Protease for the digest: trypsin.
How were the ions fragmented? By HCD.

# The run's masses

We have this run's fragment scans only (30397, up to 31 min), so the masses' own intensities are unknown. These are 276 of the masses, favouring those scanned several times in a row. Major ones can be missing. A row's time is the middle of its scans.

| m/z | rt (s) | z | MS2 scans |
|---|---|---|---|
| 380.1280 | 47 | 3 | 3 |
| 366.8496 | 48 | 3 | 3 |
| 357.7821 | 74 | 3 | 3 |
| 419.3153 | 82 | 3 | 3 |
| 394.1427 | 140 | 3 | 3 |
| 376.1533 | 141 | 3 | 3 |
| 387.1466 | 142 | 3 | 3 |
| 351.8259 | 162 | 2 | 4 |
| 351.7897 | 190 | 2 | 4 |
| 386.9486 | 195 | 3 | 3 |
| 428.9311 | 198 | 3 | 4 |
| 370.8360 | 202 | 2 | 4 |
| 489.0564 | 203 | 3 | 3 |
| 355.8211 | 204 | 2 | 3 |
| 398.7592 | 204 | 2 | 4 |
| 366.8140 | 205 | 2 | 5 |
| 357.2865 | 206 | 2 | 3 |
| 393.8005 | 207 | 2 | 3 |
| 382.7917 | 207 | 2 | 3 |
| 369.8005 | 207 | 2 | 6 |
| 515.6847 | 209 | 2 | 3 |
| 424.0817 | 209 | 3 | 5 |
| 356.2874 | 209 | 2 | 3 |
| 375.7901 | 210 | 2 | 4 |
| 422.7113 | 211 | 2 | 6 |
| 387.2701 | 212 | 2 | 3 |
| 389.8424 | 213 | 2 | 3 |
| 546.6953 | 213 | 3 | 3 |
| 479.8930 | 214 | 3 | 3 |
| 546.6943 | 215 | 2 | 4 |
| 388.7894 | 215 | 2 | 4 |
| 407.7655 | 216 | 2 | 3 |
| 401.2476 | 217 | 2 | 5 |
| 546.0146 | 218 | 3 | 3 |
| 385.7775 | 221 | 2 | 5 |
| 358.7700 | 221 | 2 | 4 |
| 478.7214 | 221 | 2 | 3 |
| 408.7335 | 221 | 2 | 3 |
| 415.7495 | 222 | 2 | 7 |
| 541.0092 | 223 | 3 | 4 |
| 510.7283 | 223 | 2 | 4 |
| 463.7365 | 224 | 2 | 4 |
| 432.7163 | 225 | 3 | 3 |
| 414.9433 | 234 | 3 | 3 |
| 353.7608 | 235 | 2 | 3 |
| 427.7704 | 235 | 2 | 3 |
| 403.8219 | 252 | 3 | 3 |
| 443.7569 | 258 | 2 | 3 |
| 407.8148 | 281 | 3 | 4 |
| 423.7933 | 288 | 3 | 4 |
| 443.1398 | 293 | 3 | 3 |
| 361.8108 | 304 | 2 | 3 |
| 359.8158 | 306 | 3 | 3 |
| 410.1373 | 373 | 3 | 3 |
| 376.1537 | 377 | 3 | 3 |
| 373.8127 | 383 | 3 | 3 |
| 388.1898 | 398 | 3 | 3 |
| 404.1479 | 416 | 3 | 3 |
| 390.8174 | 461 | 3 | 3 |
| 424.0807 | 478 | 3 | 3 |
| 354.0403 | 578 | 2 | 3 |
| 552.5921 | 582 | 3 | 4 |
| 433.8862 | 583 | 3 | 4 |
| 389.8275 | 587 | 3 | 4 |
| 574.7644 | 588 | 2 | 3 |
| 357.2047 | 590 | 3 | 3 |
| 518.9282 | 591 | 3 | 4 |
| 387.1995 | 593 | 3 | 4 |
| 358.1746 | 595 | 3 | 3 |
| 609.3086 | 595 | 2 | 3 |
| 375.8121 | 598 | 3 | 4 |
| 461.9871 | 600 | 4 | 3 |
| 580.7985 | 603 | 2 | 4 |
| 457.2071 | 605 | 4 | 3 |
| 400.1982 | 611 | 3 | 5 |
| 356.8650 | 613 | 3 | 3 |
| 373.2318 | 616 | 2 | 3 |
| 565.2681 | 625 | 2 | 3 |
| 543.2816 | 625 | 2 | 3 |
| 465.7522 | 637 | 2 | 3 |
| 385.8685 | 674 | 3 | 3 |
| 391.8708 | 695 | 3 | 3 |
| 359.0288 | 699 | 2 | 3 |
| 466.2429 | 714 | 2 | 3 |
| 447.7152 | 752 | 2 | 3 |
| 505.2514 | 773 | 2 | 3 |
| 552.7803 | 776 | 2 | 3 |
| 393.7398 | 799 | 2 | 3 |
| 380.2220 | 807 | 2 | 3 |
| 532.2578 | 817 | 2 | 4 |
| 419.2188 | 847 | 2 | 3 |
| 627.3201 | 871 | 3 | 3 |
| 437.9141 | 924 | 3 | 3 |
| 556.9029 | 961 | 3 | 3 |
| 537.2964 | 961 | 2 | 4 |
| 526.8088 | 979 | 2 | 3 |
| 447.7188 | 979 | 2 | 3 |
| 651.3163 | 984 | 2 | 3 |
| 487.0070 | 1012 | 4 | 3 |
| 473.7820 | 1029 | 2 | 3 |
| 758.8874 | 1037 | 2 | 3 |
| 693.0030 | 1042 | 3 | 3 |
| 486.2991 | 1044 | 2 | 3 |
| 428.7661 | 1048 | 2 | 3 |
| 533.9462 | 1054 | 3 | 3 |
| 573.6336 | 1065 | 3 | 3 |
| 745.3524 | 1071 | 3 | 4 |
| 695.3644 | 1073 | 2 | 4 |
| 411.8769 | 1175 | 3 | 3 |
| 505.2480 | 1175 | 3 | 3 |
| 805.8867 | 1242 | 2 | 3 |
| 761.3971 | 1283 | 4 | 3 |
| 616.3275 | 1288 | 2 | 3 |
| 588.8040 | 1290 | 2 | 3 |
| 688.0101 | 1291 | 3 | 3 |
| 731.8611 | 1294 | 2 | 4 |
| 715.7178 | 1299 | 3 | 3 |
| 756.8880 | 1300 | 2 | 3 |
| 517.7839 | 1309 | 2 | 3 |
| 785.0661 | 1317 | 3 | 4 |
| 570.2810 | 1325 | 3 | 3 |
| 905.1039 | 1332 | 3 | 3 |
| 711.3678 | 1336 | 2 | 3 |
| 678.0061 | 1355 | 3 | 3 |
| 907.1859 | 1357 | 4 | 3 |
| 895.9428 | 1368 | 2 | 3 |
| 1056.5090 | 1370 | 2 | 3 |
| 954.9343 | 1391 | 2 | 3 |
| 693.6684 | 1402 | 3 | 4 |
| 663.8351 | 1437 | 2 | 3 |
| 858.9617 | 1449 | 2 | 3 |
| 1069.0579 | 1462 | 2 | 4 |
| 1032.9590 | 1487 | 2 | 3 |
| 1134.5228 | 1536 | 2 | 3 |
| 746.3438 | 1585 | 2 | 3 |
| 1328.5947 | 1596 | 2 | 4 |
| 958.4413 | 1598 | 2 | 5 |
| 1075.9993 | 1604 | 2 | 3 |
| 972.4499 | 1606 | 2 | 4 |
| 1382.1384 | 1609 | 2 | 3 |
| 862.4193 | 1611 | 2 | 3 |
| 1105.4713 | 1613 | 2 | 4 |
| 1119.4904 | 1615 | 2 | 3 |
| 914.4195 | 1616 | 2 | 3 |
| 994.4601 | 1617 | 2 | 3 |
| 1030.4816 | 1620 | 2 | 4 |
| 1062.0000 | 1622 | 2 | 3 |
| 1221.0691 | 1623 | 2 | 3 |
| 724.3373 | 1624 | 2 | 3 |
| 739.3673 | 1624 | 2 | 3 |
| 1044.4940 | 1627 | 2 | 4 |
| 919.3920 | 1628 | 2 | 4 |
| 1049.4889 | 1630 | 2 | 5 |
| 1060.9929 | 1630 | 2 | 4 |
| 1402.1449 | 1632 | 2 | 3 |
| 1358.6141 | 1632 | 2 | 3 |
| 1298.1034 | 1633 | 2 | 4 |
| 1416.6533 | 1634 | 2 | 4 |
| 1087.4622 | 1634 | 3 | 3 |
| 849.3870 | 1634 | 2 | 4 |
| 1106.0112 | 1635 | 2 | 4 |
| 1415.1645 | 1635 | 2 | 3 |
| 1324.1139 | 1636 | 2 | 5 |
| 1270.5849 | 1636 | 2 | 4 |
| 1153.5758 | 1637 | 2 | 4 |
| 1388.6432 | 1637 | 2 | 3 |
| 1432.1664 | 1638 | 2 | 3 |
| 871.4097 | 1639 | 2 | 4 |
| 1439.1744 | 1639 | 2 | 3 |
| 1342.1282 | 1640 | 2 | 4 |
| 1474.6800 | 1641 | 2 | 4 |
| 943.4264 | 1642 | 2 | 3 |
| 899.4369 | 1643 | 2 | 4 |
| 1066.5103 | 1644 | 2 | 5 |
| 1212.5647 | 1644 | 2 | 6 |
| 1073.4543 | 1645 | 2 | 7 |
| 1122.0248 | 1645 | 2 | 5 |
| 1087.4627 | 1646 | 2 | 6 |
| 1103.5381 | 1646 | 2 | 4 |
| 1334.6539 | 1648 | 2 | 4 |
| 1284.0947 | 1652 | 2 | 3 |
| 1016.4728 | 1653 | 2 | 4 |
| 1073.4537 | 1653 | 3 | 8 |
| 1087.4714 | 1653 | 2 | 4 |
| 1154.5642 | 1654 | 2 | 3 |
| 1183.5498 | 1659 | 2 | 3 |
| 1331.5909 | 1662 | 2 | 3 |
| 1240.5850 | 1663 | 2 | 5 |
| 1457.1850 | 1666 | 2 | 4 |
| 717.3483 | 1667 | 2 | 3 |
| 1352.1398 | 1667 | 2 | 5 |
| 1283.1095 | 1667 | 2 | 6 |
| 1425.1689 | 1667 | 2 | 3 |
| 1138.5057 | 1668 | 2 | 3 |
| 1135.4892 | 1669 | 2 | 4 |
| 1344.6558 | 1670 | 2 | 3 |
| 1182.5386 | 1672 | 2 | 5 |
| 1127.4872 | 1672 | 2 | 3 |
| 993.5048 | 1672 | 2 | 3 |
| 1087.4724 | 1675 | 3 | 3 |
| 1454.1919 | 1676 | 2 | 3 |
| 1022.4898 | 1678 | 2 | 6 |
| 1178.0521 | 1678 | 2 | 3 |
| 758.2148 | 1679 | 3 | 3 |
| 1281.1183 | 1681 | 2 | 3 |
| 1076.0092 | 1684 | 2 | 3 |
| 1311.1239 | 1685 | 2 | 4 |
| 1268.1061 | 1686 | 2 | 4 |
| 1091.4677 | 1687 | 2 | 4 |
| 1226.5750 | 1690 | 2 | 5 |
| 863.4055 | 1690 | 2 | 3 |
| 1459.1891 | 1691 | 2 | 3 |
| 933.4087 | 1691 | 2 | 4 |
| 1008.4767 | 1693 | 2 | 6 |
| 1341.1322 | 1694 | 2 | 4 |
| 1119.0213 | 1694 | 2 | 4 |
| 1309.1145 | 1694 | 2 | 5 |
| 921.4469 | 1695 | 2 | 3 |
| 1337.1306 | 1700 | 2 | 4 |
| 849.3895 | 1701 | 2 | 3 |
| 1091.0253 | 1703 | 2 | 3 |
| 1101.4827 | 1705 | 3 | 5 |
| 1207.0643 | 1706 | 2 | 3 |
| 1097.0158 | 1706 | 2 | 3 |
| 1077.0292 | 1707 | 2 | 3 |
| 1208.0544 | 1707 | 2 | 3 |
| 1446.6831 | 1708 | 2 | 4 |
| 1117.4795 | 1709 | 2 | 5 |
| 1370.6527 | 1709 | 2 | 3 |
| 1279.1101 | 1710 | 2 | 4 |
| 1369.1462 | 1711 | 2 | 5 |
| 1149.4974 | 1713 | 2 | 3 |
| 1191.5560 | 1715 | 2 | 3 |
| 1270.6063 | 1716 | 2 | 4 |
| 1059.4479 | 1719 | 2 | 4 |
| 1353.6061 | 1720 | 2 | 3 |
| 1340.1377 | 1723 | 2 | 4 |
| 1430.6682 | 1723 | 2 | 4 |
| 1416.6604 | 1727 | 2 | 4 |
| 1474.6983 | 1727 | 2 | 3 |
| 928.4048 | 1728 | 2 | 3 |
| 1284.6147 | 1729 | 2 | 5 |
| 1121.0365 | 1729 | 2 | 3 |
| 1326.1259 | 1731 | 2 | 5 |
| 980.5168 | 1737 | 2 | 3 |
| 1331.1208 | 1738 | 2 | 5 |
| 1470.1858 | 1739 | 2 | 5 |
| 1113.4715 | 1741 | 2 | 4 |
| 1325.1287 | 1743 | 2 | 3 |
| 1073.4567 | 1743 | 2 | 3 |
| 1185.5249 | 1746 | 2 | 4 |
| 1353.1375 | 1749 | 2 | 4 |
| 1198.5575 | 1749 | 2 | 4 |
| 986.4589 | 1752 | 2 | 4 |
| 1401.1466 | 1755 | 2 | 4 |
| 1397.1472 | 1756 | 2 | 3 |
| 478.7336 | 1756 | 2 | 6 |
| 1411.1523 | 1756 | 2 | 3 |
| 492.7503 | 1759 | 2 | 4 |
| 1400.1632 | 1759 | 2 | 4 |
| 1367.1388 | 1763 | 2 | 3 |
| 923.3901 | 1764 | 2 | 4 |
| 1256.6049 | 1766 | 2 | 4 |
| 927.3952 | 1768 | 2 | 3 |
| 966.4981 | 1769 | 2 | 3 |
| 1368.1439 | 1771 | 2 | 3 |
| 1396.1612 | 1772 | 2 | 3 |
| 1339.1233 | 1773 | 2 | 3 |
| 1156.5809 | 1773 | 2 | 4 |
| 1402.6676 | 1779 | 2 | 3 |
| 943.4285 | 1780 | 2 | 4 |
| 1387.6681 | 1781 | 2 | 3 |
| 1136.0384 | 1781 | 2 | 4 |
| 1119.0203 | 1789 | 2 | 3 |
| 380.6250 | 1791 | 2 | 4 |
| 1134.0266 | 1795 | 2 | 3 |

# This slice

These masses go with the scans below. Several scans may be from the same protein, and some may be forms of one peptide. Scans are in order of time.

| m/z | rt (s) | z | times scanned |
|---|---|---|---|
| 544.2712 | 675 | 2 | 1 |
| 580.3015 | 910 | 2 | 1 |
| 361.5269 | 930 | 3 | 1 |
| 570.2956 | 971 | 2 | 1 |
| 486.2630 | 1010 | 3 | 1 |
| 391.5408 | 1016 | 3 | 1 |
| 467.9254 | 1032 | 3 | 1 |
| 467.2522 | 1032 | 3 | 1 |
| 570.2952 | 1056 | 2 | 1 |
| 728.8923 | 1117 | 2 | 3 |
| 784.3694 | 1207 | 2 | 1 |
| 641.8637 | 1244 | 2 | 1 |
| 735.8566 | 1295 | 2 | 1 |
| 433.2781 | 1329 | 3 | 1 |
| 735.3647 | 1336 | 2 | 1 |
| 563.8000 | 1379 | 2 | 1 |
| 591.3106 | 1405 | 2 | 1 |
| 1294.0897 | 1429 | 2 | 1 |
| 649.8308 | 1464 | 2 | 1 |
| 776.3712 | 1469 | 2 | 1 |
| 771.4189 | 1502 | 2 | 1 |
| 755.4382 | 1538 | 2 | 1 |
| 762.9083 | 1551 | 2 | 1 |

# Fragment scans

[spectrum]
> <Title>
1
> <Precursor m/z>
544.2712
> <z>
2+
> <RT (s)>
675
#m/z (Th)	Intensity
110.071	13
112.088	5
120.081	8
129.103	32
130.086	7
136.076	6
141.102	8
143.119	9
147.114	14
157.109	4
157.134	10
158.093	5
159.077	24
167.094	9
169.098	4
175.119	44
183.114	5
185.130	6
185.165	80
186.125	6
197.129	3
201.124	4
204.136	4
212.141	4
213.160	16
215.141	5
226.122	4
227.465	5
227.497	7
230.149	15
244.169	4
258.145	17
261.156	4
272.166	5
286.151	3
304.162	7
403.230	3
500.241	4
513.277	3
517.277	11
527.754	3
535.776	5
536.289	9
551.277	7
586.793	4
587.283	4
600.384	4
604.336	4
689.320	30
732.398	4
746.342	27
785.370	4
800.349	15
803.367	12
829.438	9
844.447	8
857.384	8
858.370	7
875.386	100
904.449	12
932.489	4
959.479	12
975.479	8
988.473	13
Suggested sequence: VIEGD[Carbamidomethyl]NVER
Certainty: more likely than not, 75%
Fragment matches:
m/z 875.386: y7
m/z 185.165: a2
m/z 175.119: y1
m/z 689.320: y5
m/z 746.342: y6
m/z 213.160: b2
m/z 988.473: y8
m/z 517.277: y4
m/z 857.384: y7-H2O
m/z 304.162: y2
m/z 158.093: y1-NH3
m/z 112.088: imm. R-NH3
m/z 157.109: y1-H2O
m/z 500.241: y4-NH3
m/z 403.230: y3
m/z 286.151: y2-H2O

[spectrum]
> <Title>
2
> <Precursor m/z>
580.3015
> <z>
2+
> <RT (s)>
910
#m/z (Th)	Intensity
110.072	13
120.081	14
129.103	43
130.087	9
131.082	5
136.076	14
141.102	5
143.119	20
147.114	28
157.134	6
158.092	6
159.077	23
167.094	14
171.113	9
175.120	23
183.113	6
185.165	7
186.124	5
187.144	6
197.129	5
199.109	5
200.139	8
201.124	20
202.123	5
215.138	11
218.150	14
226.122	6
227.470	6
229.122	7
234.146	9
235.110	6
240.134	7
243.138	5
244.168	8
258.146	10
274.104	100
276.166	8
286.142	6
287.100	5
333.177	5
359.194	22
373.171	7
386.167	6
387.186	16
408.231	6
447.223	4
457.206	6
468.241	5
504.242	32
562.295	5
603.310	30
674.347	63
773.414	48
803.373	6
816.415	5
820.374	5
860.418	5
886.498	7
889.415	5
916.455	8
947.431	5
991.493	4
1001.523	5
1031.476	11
Suggested sequence: TGDIVAVGNDAK
Certainty: almost certain, 99%
Fragment matches:
m/z 274.104: b3
m/z 674.347: y7
m/z 773.414: y8
m/z 129.103: y1-H2O
m/z 504.242: y5
m/z 603.310: y6
m/z 147.114: y1
m/z 159.077: b2
m/z 359.194: a4
m/z 143.119: internal-VA-CO
m/z 201.124: y2-NH3
m/z 387.186: b4
m/z 218.150: y2
m/z 130.087: y1-NH3
m/z 171.113: internal-VA
m/z 200.139: y2-H2O
m/z 886.498: y9
m/z 286.142: internal-GDI
m/z 386.167: internal-VGND
m/z 287.100: internal-GND
m/z 333.177: y3
m/z 131.082: a2
m/z 1001.523: y10
m/z 468.241: b5-H2O
m/z 447.223: y4

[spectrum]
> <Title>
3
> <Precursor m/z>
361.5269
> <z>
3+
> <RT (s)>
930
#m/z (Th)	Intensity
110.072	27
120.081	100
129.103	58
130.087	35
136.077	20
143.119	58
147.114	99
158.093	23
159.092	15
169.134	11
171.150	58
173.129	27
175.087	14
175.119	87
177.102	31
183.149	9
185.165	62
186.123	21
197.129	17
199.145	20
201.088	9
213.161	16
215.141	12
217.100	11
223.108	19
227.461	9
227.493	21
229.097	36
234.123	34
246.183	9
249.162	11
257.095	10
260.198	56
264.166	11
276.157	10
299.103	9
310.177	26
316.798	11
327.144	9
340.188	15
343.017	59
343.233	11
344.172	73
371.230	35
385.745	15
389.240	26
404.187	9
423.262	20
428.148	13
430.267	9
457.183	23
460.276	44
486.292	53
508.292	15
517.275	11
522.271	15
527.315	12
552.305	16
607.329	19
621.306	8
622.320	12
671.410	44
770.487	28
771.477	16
Suggested sequence: HFDGVPSPVK
Certainty: more likely than not, 80%
Fragment matches:
m/z 120.081: imm. F
m/z 147.114: y1
m/z 129.103: y1-H2O
m/z 229.097: b4++
m/z 130.087: y1-NH3
m/z 110.072: imm. H
m/z 457.183: b4
m/z 527.315: y5
m/z 343.233: y3
m/z 264.166: y5++
m/z 430.267: y4
m/z 246.183: y2

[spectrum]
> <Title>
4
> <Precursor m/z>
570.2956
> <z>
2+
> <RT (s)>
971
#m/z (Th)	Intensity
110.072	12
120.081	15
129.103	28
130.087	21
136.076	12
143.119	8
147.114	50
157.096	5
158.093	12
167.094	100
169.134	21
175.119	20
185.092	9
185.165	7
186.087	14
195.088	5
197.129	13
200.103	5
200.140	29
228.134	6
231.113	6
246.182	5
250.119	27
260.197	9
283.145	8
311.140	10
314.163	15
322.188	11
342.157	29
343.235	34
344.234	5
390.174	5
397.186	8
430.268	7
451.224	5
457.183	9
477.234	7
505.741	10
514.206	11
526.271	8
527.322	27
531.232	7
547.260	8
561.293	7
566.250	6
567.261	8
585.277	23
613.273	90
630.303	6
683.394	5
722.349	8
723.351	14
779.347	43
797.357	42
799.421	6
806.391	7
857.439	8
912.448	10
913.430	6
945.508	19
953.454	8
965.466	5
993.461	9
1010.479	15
Suggested sequence: [Carbamidomethyl]-HFDGVPSPVK
Certainty: about even, 50%
Other contenders: H[Carbamidomethyl]FDGVPSPVK (about even, 40%)
These differ only in where the modification sits.
Fragment matches (first sequence):
m/z 167.094: a1
m/z 613.273: b5
m/z 147.114: y1
m/z 779.347: b7-H2O
m/z 797.357: b7
m/z 343.235: y3
m/z 342.157: b2
m/z 129.103: y1-H2O
m/z 527.322: y5
m/z 585.277: a5
m/z 169.134: internal-VP-CO
m/z 130.087: y1-NH3
m/z 945.508: y9
m/z 120.081: imm. F
m/z 314.163: a2
m/z 197.129: internal-VP
m/z 110.072: imm. H
m/z 514.206: b4
m/z 185.092: internal-PS
m/z 457.183: b3
m/z 561.293: p-H2O++
m/z 430.268: y4
m/z 246.182: y2
m/z 195.088: b1
m/z 390.174: b7-H2O++
m/z 157.096: internal-GV

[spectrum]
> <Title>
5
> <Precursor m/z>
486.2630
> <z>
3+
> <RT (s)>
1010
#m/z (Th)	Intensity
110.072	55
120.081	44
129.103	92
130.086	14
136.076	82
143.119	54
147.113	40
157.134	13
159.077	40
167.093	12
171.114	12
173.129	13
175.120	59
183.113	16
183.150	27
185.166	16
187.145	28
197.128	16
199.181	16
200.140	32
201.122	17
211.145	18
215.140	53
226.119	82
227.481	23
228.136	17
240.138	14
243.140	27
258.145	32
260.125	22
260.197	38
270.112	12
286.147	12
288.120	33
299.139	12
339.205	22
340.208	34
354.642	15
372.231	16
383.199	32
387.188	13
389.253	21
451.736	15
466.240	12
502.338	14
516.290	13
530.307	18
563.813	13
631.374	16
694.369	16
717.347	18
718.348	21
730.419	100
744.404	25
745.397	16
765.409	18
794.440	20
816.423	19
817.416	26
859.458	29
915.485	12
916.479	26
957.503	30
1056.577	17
Suggested sequence: LTE[Carbamidomethyl]VYYELNKK
Certainty: more likely than not, 70%
Fragment matches:
m/z 129.103: y1-H2O
m/z 136.076: imm. Y
m/z 215.140: b2
m/z 147.113: y1
m/z 383.199: b3-H2O
m/z 957.503: y7
m/z 187.145: a2
m/z 389.253: y3
m/z 794.440: y6
m/z 1056.577: y8
m/z 197.128: b2-H2O
m/z 372.231: y3-NH3
m/z 631.374: y5
m/z 502.338: y4
m/z 130.086: y1-NH3
m/z 387.188: internal-TE[Carbamidomethyl]V

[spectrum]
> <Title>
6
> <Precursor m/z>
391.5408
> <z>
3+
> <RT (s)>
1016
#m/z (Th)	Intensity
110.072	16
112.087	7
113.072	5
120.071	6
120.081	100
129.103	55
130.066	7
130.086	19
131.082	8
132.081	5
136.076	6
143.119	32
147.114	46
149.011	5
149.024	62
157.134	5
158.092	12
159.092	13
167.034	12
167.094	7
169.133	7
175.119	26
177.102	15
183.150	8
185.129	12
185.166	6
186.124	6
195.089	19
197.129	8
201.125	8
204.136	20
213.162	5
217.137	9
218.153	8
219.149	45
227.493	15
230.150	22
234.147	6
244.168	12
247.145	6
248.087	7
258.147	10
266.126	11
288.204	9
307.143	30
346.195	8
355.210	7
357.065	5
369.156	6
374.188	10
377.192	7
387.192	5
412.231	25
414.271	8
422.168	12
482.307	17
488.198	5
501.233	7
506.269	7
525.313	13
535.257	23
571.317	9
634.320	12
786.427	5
Suggested sequence: [Carbamidomethyl]-TVENFLGHAK
Certainty: more likely than not, 65%
Other contenders: TVE[Carbamidomethyl]NFLGHAK (less likely, 5%)
These differ only in where the modification sits.
Fragment matches (first sequence):
m/z 120.081: imm. F
m/z 129.103: y1-H2O
m/z 147.114: y1
m/z 412.231: y4
m/z 230.150: a2
m/z 130.086: y1-NH3
m/z 110.072: imm. H
m/z 525.313: y5
m/z 266.126: internal-GHA
m/z 258.147: b2
m/z 131.082: a1
m/z 218.153: y2
m/z 201.125: y2-NH3
m/z 501.233: b4
m/z 355.210: y3
m/z 387.192: b3
m/z 786.427: y7

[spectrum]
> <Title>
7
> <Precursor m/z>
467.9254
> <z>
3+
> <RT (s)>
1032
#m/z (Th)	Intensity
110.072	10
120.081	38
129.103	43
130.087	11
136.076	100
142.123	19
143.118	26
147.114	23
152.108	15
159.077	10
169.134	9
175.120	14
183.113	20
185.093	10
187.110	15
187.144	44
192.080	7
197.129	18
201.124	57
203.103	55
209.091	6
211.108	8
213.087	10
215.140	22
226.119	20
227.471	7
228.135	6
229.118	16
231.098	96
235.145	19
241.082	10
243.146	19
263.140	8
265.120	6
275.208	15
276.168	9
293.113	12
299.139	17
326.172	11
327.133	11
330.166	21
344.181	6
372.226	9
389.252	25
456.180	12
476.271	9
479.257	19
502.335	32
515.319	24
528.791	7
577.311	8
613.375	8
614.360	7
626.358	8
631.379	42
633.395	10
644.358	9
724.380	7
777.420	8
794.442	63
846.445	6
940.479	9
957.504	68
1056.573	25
Suggested sequence: LTEVYYELNKK isolated at M+2
Certainty: almost certain, 99%
Fragment matches:
m/z 136.076: imm. Y
m/z 231.098: internal-TE
m/z 957.504: y7
m/z 794.442: y6
m/z 201.124: internal-EV-CO
m/z 203.103: internal-TE-CO
m/z 187.144: a2
m/z 129.103: y1-H2O
m/z 631.379: y5
m/z 502.335: y4
m/z 1056.573: y8
m/z 389.252: y3
m/z 147.114: y1
m/z 215.140: b2
m/z 330.166: internal-TEV
m/z 243.146: internal-NK
m/z 479.257: y7++
m/z 235.145: internal-VY-CO
m/z 197.129: b2-H2O
m/z 299.139: internal-YY-CO
m/z 229.118: internal-EV
m/z 275.208: y2
m/z 293.113: internal-YE
m/z 456.180: internal-YYE
m/z 130.087: y1-NH3
m/z 326.172: b3-H2O
m/z 327.133: internal-YY
m/z 213.087: internal-TE-H2O
m/z 372.226: y3-NH3
m/z 940.479: y7-NH3
m/z 263.140: internal-VY
m/z 777.420: y6-NH3
m/z 211.108: internal-EV-H2O
m/z 528.791: y8++
m/z 344.181: b3
m/z 265.120: internal-YE-CO
m/z 228.135: internal-LN

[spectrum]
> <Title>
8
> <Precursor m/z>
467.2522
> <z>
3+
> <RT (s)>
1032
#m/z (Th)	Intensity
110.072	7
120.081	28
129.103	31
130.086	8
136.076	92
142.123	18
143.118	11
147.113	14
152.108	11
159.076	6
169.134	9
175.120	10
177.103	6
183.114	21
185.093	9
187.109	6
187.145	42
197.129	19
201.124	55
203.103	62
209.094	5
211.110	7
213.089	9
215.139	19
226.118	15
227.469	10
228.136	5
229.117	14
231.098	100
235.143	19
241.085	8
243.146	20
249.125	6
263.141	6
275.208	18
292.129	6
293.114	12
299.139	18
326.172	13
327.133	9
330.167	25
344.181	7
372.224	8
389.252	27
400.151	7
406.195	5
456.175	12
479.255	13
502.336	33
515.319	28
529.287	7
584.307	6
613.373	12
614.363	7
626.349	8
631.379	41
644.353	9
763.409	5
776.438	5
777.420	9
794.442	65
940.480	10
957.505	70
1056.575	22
Suggested sequence: LTEVYYELNKK
Certainty: almost certain, 99%
Fragment matches:
m/z 231.098: internal-TE
m/z 136.076: imm. Y
m/z 957.505: y7
m/z 794.442: y6
m/z 203.103: internal-TE-CO
m/z 201.124: internal-EV-CO
m/z 187.145: a2
m/z 631.379: y5
m/z 502.336: y4
m/z 129.103: y1-H2O
m/z 389.252: y3
m/z 330.167: internal-TEV
m/z 1056.575: y8
m/z 243.146: internal-NK
m/z 215.139: b2
m/z 197.129: b2-H2O
m/z 235.143: internal-VY-CO
m/z 299.139: internal-YY-CO
m/z 275.208: y2
m/z 229.117: internal-EV
m/z 147.113: y1
m/z 479.255: y7++
m/z 326.172: b3-H2O
m/z 456.175: internal-YYE
m/z 613.373: y5-H2O
m/z 293.114: internal-YE
m/z 940.480: y7-NH3
m/z 213.089: internal-TE-H2O
m/z 327.133: internal-YY
m/z 777.420: y6-NH3
m/z 372.224: y3-NH3
m/z 130.086: y1-NH3
m/z 344.181: b3
m/z 211.110: internal-EV-H2O
m/z 584.307: y9-H2O++
m/z 263.141: internal-VY
m/z 776.438: y6-H2O
m/z 228.136: internal-LN
m/z 406.195: internal-YEL

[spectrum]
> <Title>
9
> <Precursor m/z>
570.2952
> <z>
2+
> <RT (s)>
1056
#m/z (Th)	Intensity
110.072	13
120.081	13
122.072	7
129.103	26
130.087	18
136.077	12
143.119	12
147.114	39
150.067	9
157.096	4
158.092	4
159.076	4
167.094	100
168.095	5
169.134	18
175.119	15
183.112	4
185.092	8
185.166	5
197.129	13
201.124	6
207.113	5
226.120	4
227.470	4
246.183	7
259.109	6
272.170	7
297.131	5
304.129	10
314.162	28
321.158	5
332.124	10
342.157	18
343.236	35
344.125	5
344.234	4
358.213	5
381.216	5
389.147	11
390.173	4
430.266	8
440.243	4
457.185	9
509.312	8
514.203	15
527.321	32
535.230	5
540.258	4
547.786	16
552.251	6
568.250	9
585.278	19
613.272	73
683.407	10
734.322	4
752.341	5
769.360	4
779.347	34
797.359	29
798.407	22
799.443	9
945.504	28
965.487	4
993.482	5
Suggested sequence: [Carbamidomethyl]-HFDGVPSPVK
Certainty: about even, 50%
Other contenders: H[Carbamidomethyl]FDGVPSPVK (about even, 40%)
These differ only in where the modification sits.
Fragment matches (first sequence):
m/z 167.094: a1
m/z 613.272: b5
m/z 147.114: y1
m/z 343.236: y3
m/z 779.347: b7-H2O
m/z 527.321: y5
m/z 797.359: b7
m/z 314.162: a2
m/z 945.504: y9
m/z 129.103: y1-H2O
m/z 585.278: a5
m/z 169.134: internal-VP-CO
m/z 342.157: b2
m/z 130.087: y1-NH3
m/z 514.203: b4
m/z 197.129: internal-VP
m/z 120.081: imm. F
m/z 110.072: imm. H
m/z 683.407: y7
m/z 457.185: b3
m/z 185.092: internal-PS
m/z 509.312: y5-H2O
m/z 430.266: y4
m/z 246.183: y2
m/z 381.216: internal-VPSP
m/z 993.482: b9
m/z 168.095: a1 M+1
m/z 965.487: a9
m/z 769.360: a7
m/z 157.096: internal-GV
m/z 390.173: b7-H2O++

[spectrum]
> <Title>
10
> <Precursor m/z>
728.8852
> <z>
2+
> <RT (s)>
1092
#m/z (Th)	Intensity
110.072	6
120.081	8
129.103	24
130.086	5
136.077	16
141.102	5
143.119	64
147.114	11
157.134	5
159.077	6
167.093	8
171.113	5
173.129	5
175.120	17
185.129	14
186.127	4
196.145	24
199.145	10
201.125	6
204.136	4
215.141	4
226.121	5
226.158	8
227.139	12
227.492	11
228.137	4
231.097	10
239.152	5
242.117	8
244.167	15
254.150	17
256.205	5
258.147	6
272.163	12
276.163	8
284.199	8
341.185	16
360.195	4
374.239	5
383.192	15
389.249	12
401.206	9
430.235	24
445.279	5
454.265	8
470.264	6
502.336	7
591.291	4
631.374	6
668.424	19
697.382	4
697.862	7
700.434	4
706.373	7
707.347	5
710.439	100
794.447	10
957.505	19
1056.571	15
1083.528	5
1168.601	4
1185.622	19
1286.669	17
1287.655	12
Against scan 8, this peptide measures about 57.02 Da heavier. The peaks in common include scan 8's y1, y3, y4, y5, y6, y7 and y8. Moved by the same mass: that scan's b2 to 272.163, b3 to 401.206.
Suggested sequence: [Carbamidomethyl]-LTEVYYELNKK
Certainty: more likely than not, 80%
Fragment matches:
m/z 143.119: a1
m/z 129.103: y1-H2O
m/z 1185.622: y9
m/z 957.505: y7
m/z 1286.669: y10
m/z 254.150: b2-H2O
m/z 136.077: imm. Y
m/z 383.192: b3-H2O
m/z 244.167: a2
m/z 1056.571: y8
m/z 389.249: y3
m/z 272.163: b2
m/z 147.114: y1
m/z 794.447: y6
m/z 401.206: b3
m/z 502.336: y4
m/z 631.374: y5
m/z 130.086: y1-NH3
m/z 171.113: b1
m/z 1168.601: y9-NH3

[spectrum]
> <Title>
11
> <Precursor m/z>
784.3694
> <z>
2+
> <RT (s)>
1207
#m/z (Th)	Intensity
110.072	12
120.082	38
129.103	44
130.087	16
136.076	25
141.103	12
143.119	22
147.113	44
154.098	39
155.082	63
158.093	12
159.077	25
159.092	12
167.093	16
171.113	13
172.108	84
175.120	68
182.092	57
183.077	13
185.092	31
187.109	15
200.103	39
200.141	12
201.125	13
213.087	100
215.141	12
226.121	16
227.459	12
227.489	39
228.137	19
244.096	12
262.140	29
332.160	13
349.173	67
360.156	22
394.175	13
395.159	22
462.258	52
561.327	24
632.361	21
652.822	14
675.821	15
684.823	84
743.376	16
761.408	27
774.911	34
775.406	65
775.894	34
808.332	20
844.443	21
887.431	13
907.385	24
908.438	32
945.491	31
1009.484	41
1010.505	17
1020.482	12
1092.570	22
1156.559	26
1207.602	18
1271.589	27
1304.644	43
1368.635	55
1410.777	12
Suggested sequence: QAPDFTM[Oxidation]EAVLSDK
Certainty: almost certain, 99%
Fragment matches:
m/z 213.087: internal-PD
m/z 684.823: y12++
m/z 172.108: a2
m/z 349.173: y3
m/z 182.092: b2-H2O
m/z 1368.635: y12
m/z 462.258: y4
m/z 147.113: y1
m/z 129.103: y1-H2O
m/z 1304.644: y12-CH4SO
m/z 1009.484: y9
m/z 200.103: b2
m/z 120.082: imm. F
m/z 908.438: y8
m/z 945.491: y9-CH4SO
m/z 185.092: internal-PD-CO
m/z 262.140: y2
m/z 1271.589: y11
m/z 761.408: y7
m/z 1156.559: y10
m/z 561.327: y5
m/z 143.119: internal-AV-CO
m/z 360.156: internal-PDF
m/z 395.159: b4-NH3
m/z 844.443: y8-CH4SO
m/z 632.361: y6
m/z 130.087: y1-NH3
m/z 675.821: y12-H2O++
m/z 652.822: y12-CH4SO++
m/z 183.077: b2-NH3
m/z 201.125: internal-LS
m/z 171.113: internal-AV
m/z 394.175: b4-H2O

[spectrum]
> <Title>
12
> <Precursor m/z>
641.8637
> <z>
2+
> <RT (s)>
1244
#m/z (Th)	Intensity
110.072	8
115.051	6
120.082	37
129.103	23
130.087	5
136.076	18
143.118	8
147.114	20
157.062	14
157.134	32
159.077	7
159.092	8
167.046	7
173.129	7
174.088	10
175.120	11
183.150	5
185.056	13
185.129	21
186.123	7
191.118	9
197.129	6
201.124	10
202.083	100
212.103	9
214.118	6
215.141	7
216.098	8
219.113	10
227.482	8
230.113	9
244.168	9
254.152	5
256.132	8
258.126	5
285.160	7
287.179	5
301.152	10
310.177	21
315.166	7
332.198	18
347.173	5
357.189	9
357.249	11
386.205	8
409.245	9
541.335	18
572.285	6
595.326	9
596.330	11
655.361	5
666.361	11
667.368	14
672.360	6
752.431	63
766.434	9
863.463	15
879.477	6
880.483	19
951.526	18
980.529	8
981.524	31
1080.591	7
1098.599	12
Suggested sequence: ALFAQPNPSPIK
Certainty: almost certain, 99%
Fragment matches:
m/z 752.431: y7
m/z 120.082: imm. F
m/z 157.134: a2
m/z 129.103: y1-H2O
m/z 185.129: b2
m/z 147.114: y1
m/z 880.483: y8
m/z 332.198: b3
m/z 951.526: y9
m/z 541.335: y5
m/z 863.463: y8-NH3
m/z 1098.599: y10
m/z 357.249: y3
m/z 1080.591: y10-H2O
m/z 347.173: internal-FAQ
m/z 130.087: y1-NH3

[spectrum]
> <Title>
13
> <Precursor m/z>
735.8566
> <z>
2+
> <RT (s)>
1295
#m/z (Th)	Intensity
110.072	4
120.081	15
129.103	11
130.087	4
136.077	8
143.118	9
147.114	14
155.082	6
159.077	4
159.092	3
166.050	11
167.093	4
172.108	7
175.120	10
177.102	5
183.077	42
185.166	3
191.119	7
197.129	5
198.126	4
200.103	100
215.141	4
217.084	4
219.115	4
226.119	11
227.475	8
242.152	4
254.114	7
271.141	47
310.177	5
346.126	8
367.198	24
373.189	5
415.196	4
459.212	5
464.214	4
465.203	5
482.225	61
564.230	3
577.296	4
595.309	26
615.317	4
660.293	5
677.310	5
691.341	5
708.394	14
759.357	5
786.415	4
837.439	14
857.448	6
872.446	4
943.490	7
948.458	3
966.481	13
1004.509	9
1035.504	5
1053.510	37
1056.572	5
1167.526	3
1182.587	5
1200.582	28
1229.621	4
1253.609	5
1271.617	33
Suggested sequence: AQAFSEELLN[Deamidated]GYK
Certainty: almost certain, 99%
Fragment matches:
m/z 200.103: b2
m/z 482.225: y4
m/z 271.141: b3
m/z 183.077: b2-NH3
m/z 1053.510: y9
m/z 1271.617: y11
m/z 1200.582: y10
m/z 595.309: y5
m/z 367.198: y3
m/z 120.081: imm. F
m/z 708.394: y6
m/z 837.439: y7
m/z 147.114: y1
m/z 966.481: y8
m/z 129.103: y1-H2O
m/z 136.077: imm. Y
m/z 346.126: internal-SEE
m/z 172.108: a2
m/z 191.119: internal-AF-CO
m/z 254.114: b3-NH3
m/z 459.212: internal-SEEL
m/z 310.177: y2
m/z 691.341: y12-H2O++
m/z 1253.609: y11-H2O
m/z 465.203: y4-NH3
m/z 1035.504: y9-H2O
m/z 219.115: internal-AF
m/z 464.214: y4-H2O
m/z 217.084: internal-SE
m/z 130.087: y1-NH3

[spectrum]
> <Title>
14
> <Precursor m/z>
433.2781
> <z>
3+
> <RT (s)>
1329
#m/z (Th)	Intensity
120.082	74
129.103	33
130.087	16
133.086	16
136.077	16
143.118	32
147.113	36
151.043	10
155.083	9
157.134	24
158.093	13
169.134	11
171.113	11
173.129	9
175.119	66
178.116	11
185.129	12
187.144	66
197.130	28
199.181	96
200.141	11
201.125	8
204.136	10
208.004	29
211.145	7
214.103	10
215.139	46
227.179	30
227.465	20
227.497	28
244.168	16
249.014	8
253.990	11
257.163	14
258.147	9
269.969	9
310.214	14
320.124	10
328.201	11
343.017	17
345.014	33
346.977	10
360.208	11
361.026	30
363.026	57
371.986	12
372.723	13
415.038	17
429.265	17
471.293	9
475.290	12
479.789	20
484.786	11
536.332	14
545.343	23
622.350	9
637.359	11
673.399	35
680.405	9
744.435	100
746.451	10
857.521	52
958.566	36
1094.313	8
Suggested sequence: IILTLAQELKR
Certainty: almost certain, 99%
Fragment matches:
m/z 744.435: y6
m/z 199.181: a2
m/z 175.119: y1
m/z 857.521: y7
m/z 958.566: y8
m/z 673.399: y5
m/z 227.179: b2
m/z 545.343: y4
m/z 479.789: y8++
m/z 429.265: y7++
m/z 536.332: y9++
m/z 372.723: y6++
m/z 158.093: y1-NH3
m/z 328.201: y5-H2O++
m/z 200.141: y3-NH3++

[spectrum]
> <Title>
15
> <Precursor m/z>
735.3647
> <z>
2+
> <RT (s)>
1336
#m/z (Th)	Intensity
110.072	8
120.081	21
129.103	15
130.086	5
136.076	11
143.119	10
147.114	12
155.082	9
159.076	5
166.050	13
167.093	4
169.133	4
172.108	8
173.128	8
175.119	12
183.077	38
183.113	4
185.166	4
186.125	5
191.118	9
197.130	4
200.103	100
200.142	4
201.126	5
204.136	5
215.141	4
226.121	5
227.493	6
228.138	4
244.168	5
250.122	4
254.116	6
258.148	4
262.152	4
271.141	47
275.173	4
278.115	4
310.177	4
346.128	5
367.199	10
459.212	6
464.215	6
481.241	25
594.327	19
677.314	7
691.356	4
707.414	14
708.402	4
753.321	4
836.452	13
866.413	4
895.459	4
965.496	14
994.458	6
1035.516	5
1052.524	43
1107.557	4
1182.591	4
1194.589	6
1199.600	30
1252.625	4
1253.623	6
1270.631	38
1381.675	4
Relative to scan 13, the neutral mass is about 0.98 Da lighter. Recurring here: that scan's b2, b3, y1, y2 and y3. Moved by the same mass: scan 13's y4 to 481.241, y5 to 594.327, y6 to 707.414, y7 to 836.452, y8 to 965.496.
Suggested sequence: AQAFSEELLNGYK
Certainty: almost certain, 99%
Fragment matches:
m/z 200.103: b2
m/z 271.141: b3
m/z 1052.524: y9
m/z 183.077: b2-NH3
m/z 1270.631: y11
m/z 1199.600: y10
m/z 481.241: y4
m/z 120.081: imm. F
m/z 594.327: y5
m/z 129.103: y1-H2O
m/z 965.496: y8
m/z 707.414: y6
m/z 836.452: y7
m/z 147.114: y1
m/z 136.076: imm. Y
m/z 367.199: y3
m/z 172.108: a2
m/z 254.116: b3-NH3
m/z 459.212: internal-SEEL
m/z 464.215: y4-NH3
m/z 1253.623: y11-NH3
m/z 346.128: internal-SEE
m/z 130.086: y1-NH3
m/z 1381.675: y12-NH3
m/z 1252.625: y11-H2O
m/z 310.177: y2

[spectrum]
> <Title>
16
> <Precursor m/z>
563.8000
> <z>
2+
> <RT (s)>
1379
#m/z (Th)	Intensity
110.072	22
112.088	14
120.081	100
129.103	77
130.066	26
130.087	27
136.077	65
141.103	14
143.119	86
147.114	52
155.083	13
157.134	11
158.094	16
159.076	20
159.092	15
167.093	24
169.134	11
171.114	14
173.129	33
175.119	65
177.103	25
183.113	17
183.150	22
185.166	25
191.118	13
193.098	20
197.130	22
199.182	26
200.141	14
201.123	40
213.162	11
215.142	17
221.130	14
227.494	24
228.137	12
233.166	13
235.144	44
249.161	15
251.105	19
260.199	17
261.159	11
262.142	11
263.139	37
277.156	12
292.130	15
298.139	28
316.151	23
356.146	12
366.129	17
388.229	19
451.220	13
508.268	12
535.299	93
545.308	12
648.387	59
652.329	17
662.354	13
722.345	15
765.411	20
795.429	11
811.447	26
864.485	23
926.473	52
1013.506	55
Suggested sequence: LSDYLFAAAR
Certainty: almost certain, 99%
Fragment matches:
m/z 120.081: imm. F
m/z 535.299: y5
m/z 175.119: y1
m/z 136.077: imm. Y
m/z 648.387: y6
m/z 1013.506: y9
m/z 926.473: y8
m/z 201.123: b2
m/z 173.129: a2
m/z 298.139: b3-H2O
m/z 811.447: y7
m/z 316.151: b3
m/z 388.229: y4
m/z 183.113: b2-H2O
m/z 366.129: internal-SDY
m/z 158.094: y1-NH3
m/z 249.161: internal-YL-CO
m/z 112.088: imm. R-NH3
m/z 233.166: internal-LF-CO
m/z 277.156: internal-YL
m/z 261.159: internal-LF

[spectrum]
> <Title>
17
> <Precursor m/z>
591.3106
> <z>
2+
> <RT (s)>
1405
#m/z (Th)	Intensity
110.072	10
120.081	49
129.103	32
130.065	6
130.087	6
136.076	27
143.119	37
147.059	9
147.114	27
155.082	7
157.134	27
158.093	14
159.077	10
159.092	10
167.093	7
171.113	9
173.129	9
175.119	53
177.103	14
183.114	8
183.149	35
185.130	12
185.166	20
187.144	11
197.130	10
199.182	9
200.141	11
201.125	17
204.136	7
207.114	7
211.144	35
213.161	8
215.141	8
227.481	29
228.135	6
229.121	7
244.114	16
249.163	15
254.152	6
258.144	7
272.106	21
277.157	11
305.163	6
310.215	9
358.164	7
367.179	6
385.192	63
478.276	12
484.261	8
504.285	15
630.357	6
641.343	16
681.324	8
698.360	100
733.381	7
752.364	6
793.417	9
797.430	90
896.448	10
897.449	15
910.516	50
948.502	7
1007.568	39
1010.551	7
Suggested sequence: [Carbamyl]-MPLVGYGVFR
Certainty: highly likely, 85%
Fragment matches:
m/z 698.360: y6
m/z 797.430: y7
m/z 385.192: b3
m/z 175.119: y1
m/z 910.516: y8
m/z 120.081: imm. F
m/z 1007.568: y9
m/z 183.149: internal-PL-CO
m/z 211.144: internal-PL
m/z 136.076: imm. Y
m/z 272.106: b2
m/z 185.166: internal-LV-CO
m/z 641.343: y5
m/z 244.114: a2
m/z 504.285: y9++
m/z 158.093: y1-NH3
m/z 478.276: y4
m/z 310.215: internal-PLV
m/z 147.059: a1
m/z 484.261: b4
m/z 213.161: internal-LV
m/z 305.163: y2-NH3
m/z 367.179: b3-H2O

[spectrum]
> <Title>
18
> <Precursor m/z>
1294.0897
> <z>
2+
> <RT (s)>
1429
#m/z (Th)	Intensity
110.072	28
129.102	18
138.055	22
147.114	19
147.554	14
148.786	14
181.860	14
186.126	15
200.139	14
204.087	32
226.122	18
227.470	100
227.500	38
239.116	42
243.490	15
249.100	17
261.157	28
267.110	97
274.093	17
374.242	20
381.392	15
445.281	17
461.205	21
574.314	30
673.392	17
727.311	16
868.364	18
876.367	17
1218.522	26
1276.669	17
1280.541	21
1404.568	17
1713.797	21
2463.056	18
Suggested sequence: HEPFTDFSQEANYNAYVEALNK
Certainty: almost certain, 99%
Fragment matches:
m/z 267.110: b2
m/z 239.116: a2
m/z 574.314: y5
m/z 110.072: imm. H
m/z 261.157: y2
m/z 1218.522: b10
m/z 1713.797: y15
m/z 461.205: internal-PFTD
m/z 374.242: y3
m/z 147.114: y1
m/z 129.102: y1-H2O
m/z 445.281: y4
m/z 876.367: b15++
m/z 673.392: y6
m/z 249.100: b2-H2O
m/z 727.311: b6

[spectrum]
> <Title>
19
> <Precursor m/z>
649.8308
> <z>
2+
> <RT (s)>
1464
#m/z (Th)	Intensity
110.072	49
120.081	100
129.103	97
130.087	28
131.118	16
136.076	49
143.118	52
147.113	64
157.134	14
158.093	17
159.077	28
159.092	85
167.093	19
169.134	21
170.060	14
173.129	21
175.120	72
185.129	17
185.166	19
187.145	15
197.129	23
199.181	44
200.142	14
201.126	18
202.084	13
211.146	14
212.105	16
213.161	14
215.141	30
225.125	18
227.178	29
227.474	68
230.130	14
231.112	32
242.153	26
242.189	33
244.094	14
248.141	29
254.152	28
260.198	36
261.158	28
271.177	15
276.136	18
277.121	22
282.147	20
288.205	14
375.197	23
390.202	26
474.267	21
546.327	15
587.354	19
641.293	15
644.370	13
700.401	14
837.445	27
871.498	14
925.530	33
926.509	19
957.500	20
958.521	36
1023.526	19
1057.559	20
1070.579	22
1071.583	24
Suggested sequence: QFWSYLVNNK
Certainty: almost certain, 99%
Fragment matches:
m/z 120.081: imm. F
m/z 129.103: y1-H2O
m/z 159.092: imm. W
m/z 147.113: y1
m/z 136.076: imm. Y
m/z 248.141: a2
m/z 261.158: y2
m/z 130.087: y1-NH3
m/z 837.445: y7
m/z 375.197: y3
m/z 474.267: y4
m/z 1023.526: y8
m/z 587.354: y5
m/z 276.136: b2

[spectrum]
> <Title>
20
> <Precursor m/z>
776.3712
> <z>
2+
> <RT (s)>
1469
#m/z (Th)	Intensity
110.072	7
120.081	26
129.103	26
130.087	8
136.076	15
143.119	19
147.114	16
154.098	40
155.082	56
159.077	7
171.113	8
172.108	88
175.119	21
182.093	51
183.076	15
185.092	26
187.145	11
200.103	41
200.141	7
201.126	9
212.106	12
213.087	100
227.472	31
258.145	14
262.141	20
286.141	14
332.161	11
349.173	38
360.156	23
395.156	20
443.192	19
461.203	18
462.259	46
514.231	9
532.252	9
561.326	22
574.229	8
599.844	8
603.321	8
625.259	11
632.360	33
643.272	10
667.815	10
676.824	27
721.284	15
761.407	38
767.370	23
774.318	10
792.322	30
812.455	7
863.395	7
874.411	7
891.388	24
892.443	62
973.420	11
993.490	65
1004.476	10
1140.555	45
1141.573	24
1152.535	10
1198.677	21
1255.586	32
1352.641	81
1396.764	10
Against scan 11, this peptide measures about 16.00 Da lighter. Shared peaks include scan 11's b2, y1, y2, y3, y4, y5, y6 and y7. Moved by the same mass: scan 11's y8 to 892.443, y9 to 993.490, y10 to 1140.555, y11 to 1255.586, y12 to 1352.641.
Suggested sequence: QAPDFTMEAVLSDK
Certainty: almost certain, 99%
Fragment matches:
m/z 213.087: internal-PD
m/z 172.108: a2
m/z 1352.641: y12
m/z 993.490: y9
m/z 892.443: y8
m/z 182.093: b2-H2O
m/z 462.259: y4
m/z 1140.555: y10
m/z 200.103: b2
m/z 349.173: y3
m/z 761.407: y7
m/z 632.360: y6
m/z 1255.586: y11
m/z 676.824: y12++
m/z 129.103: y1-H2O
m/z 120.081: imm. F
m/z 185.092: internal-PD-CO
m/z 767.370: p-H2O++
m/z 360.156: internal-PDF
m/z 561.326: y5
m/z 262.141: y2
m/z 395.156: b4-NH3
m/z 143.119: internal-AV-CO
m/z 461.203: internal-PDFT
m/z 147.114: y1
m/z 721.284: internal-PDFTME
m/z 183.076: b2-NH3
m/z 973.420: b9-H2O
m/z 643.272: b6-NH3
m/z 667.815: y12-H2O++
m/z 774.318: b7-NH3
m/z 201.126: internal-LS
m/z 130.087: y1-NH3
m/z 171.113: internal-AV

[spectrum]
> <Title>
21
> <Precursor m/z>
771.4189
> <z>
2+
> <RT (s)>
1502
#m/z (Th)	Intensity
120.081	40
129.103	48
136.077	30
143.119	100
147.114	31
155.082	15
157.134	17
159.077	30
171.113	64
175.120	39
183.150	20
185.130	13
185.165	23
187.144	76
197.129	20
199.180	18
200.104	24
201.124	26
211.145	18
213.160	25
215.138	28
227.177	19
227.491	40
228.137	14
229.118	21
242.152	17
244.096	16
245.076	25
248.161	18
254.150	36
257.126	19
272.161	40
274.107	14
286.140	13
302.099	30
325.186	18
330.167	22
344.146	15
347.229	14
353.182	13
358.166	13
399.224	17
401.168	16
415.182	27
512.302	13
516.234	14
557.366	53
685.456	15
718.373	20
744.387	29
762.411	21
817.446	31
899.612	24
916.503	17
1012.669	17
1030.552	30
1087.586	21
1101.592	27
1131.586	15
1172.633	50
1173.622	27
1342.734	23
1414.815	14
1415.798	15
Suggested sequence: QAGIAANVVAEITER
Certainty: almost certain, 99%
Fragment matches:
m/z 1172.633: y11
m/z 175.120: y1
m/z 817.446: y7
m/z 1030.552: y9
m/z 1101.592: y10
m/z 200.104: b2
m/z 1342.734: y13
m/z 762.411: p-H2O++
m/z 718.373: y6
m/z 257.126: b3
m/z 916.503: y8
m/z 353.182: b4-NH3

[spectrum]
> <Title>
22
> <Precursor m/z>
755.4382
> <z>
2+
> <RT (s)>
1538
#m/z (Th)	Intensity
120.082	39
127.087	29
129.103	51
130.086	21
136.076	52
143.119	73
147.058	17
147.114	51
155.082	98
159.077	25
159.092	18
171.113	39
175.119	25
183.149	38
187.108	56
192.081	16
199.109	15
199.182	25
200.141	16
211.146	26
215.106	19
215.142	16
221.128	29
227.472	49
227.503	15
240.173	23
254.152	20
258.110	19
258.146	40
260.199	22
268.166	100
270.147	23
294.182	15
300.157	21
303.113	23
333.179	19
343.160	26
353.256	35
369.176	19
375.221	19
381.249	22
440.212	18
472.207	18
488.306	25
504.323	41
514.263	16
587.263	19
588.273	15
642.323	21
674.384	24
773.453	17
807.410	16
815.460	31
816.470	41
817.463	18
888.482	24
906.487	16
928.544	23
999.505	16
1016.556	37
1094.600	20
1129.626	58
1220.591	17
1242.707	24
Suggested sequence: GPLLLQDVWLVEK
Certainty: almost certain, 99%
Fragment matches:
m/z 268.166: b3
m/z 155.082: b2
m/z 1129.626: y9
m/z 147.114: y1
m/z 129.103: y1-H2O
m/z 258.146: y2-H2O
m/z 1016.556: y8
m/z 353.256: a4
m/z 127.087: a2
m/z 343.160: internal-QDV
m/z 488.306: y4
m/z 674.384: y5
m/z 1242.707: y10
m/z 888.482: y7
m/z 240.173: a3
m/z 381.249: b4
m/z 130.086: y1-NH3
m/z 375.221: y3
m/z 159.092: imm. W
m/z 773.453: y6
m/z 999.505: y8-NH3
m/z 514.263: internal-DVWL

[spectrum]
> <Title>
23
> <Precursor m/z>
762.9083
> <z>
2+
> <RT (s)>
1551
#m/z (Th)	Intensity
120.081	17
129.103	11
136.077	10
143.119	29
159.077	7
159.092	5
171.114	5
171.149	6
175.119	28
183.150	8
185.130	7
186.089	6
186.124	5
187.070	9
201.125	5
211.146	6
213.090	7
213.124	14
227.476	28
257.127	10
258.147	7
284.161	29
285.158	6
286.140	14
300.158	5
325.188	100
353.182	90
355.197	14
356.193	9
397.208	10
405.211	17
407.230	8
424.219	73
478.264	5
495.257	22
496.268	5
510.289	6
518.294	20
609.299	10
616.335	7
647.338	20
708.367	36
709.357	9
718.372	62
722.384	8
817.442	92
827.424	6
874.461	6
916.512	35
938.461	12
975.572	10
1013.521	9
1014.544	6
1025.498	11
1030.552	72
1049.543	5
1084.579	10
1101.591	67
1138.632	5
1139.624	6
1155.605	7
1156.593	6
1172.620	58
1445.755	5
Against scan 21, the neutral mass is about 17.02 Da lighter. The peaks in common include scan 21's y1, y6, y7, y8, y9, y10 and y11.
Suggested sequence: [Gln->pyro-Glu]-QAGIAANVVAEITER
Certainty: almost certain, 99%
Fragment matches:
m/z 325.188: a4
m/z 817.442: y7
m/z 353.182: b4
m/z 424.219: b5
m/z 1030.552: y9
m/z 1101.591: y10
m/z 718.372: y6
m/z 1172.620: y11
m/z 708.367: b8
m/z 916.512: y8
m/z 143.119: internal-GI-CO
m/z 175.119: y1
m/z 495.257: b6
m/z 647.338: y5
m/z 518.294: y4
m/z 405.211: y3
m/z 257.127: internal-AAN
m/z 609.299: b7
m/z 1013.521: y9-NH3
m/z 356.193: internal-AANV
m/z 1155.605: y11-NH3
m/z 185.130: internal-IA
m/z 285.158: internal-ANV
m/z 186.089: internal-AN
m/z 300.158: internal-VAE
m/z 171.114: internal-GI

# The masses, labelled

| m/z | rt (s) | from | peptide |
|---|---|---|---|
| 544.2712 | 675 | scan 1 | VIEGD[Carbamidomethyl]NVER (uncertain) |
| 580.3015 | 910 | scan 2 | TGDIVAVGNDAK |
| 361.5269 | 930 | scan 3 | HFDGVPSPVK (uncertain) |
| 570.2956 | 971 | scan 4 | [Carbamidomethyl]-HFDGVPSPVK (site uncertain) |
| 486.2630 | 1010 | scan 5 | LTE[Carbamidomethyl]VYYELNKK (uncertain) |
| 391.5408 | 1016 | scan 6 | [Carbamidomethyl]-TVENFLGHAK (uncertain) |
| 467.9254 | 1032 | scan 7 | LTEVYYELNKK isolated at M+2 |
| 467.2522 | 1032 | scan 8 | LTEVYYELNKK |
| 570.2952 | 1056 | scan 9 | [Carbamidomethyl]-HFDGVPSPVK (site uncertain) |
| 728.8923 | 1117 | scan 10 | [Carbamidomethyl]-LTEVYYELNKK (uncertain) |
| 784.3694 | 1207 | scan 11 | QAPDFTM[Oxidation]EAVLSDK |
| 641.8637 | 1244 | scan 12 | ALFAQPNPSPIK |
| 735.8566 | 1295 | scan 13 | AQAFSEELLN[Deamidated]GYK |
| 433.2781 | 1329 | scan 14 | IILTLAQELKR |
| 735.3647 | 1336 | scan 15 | AQAFSEELLNGYK |
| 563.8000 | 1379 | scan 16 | LSDYLFAAAR |
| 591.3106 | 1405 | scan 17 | [Carbamyl]-MPLVGYGVFR |
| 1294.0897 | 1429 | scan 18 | HEPFTDFSQEANYNAYVEALNK |
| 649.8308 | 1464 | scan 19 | QFWSYLVNNK |
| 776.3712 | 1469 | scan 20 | QAPDFTMEAVLSDK |
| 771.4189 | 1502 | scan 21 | QAGIAANVVAEITER |
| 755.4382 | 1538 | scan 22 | GPLLLQDVWLVEK |
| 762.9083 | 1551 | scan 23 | [Gln->pyro-Glu]-QAGIAANVVAEITER |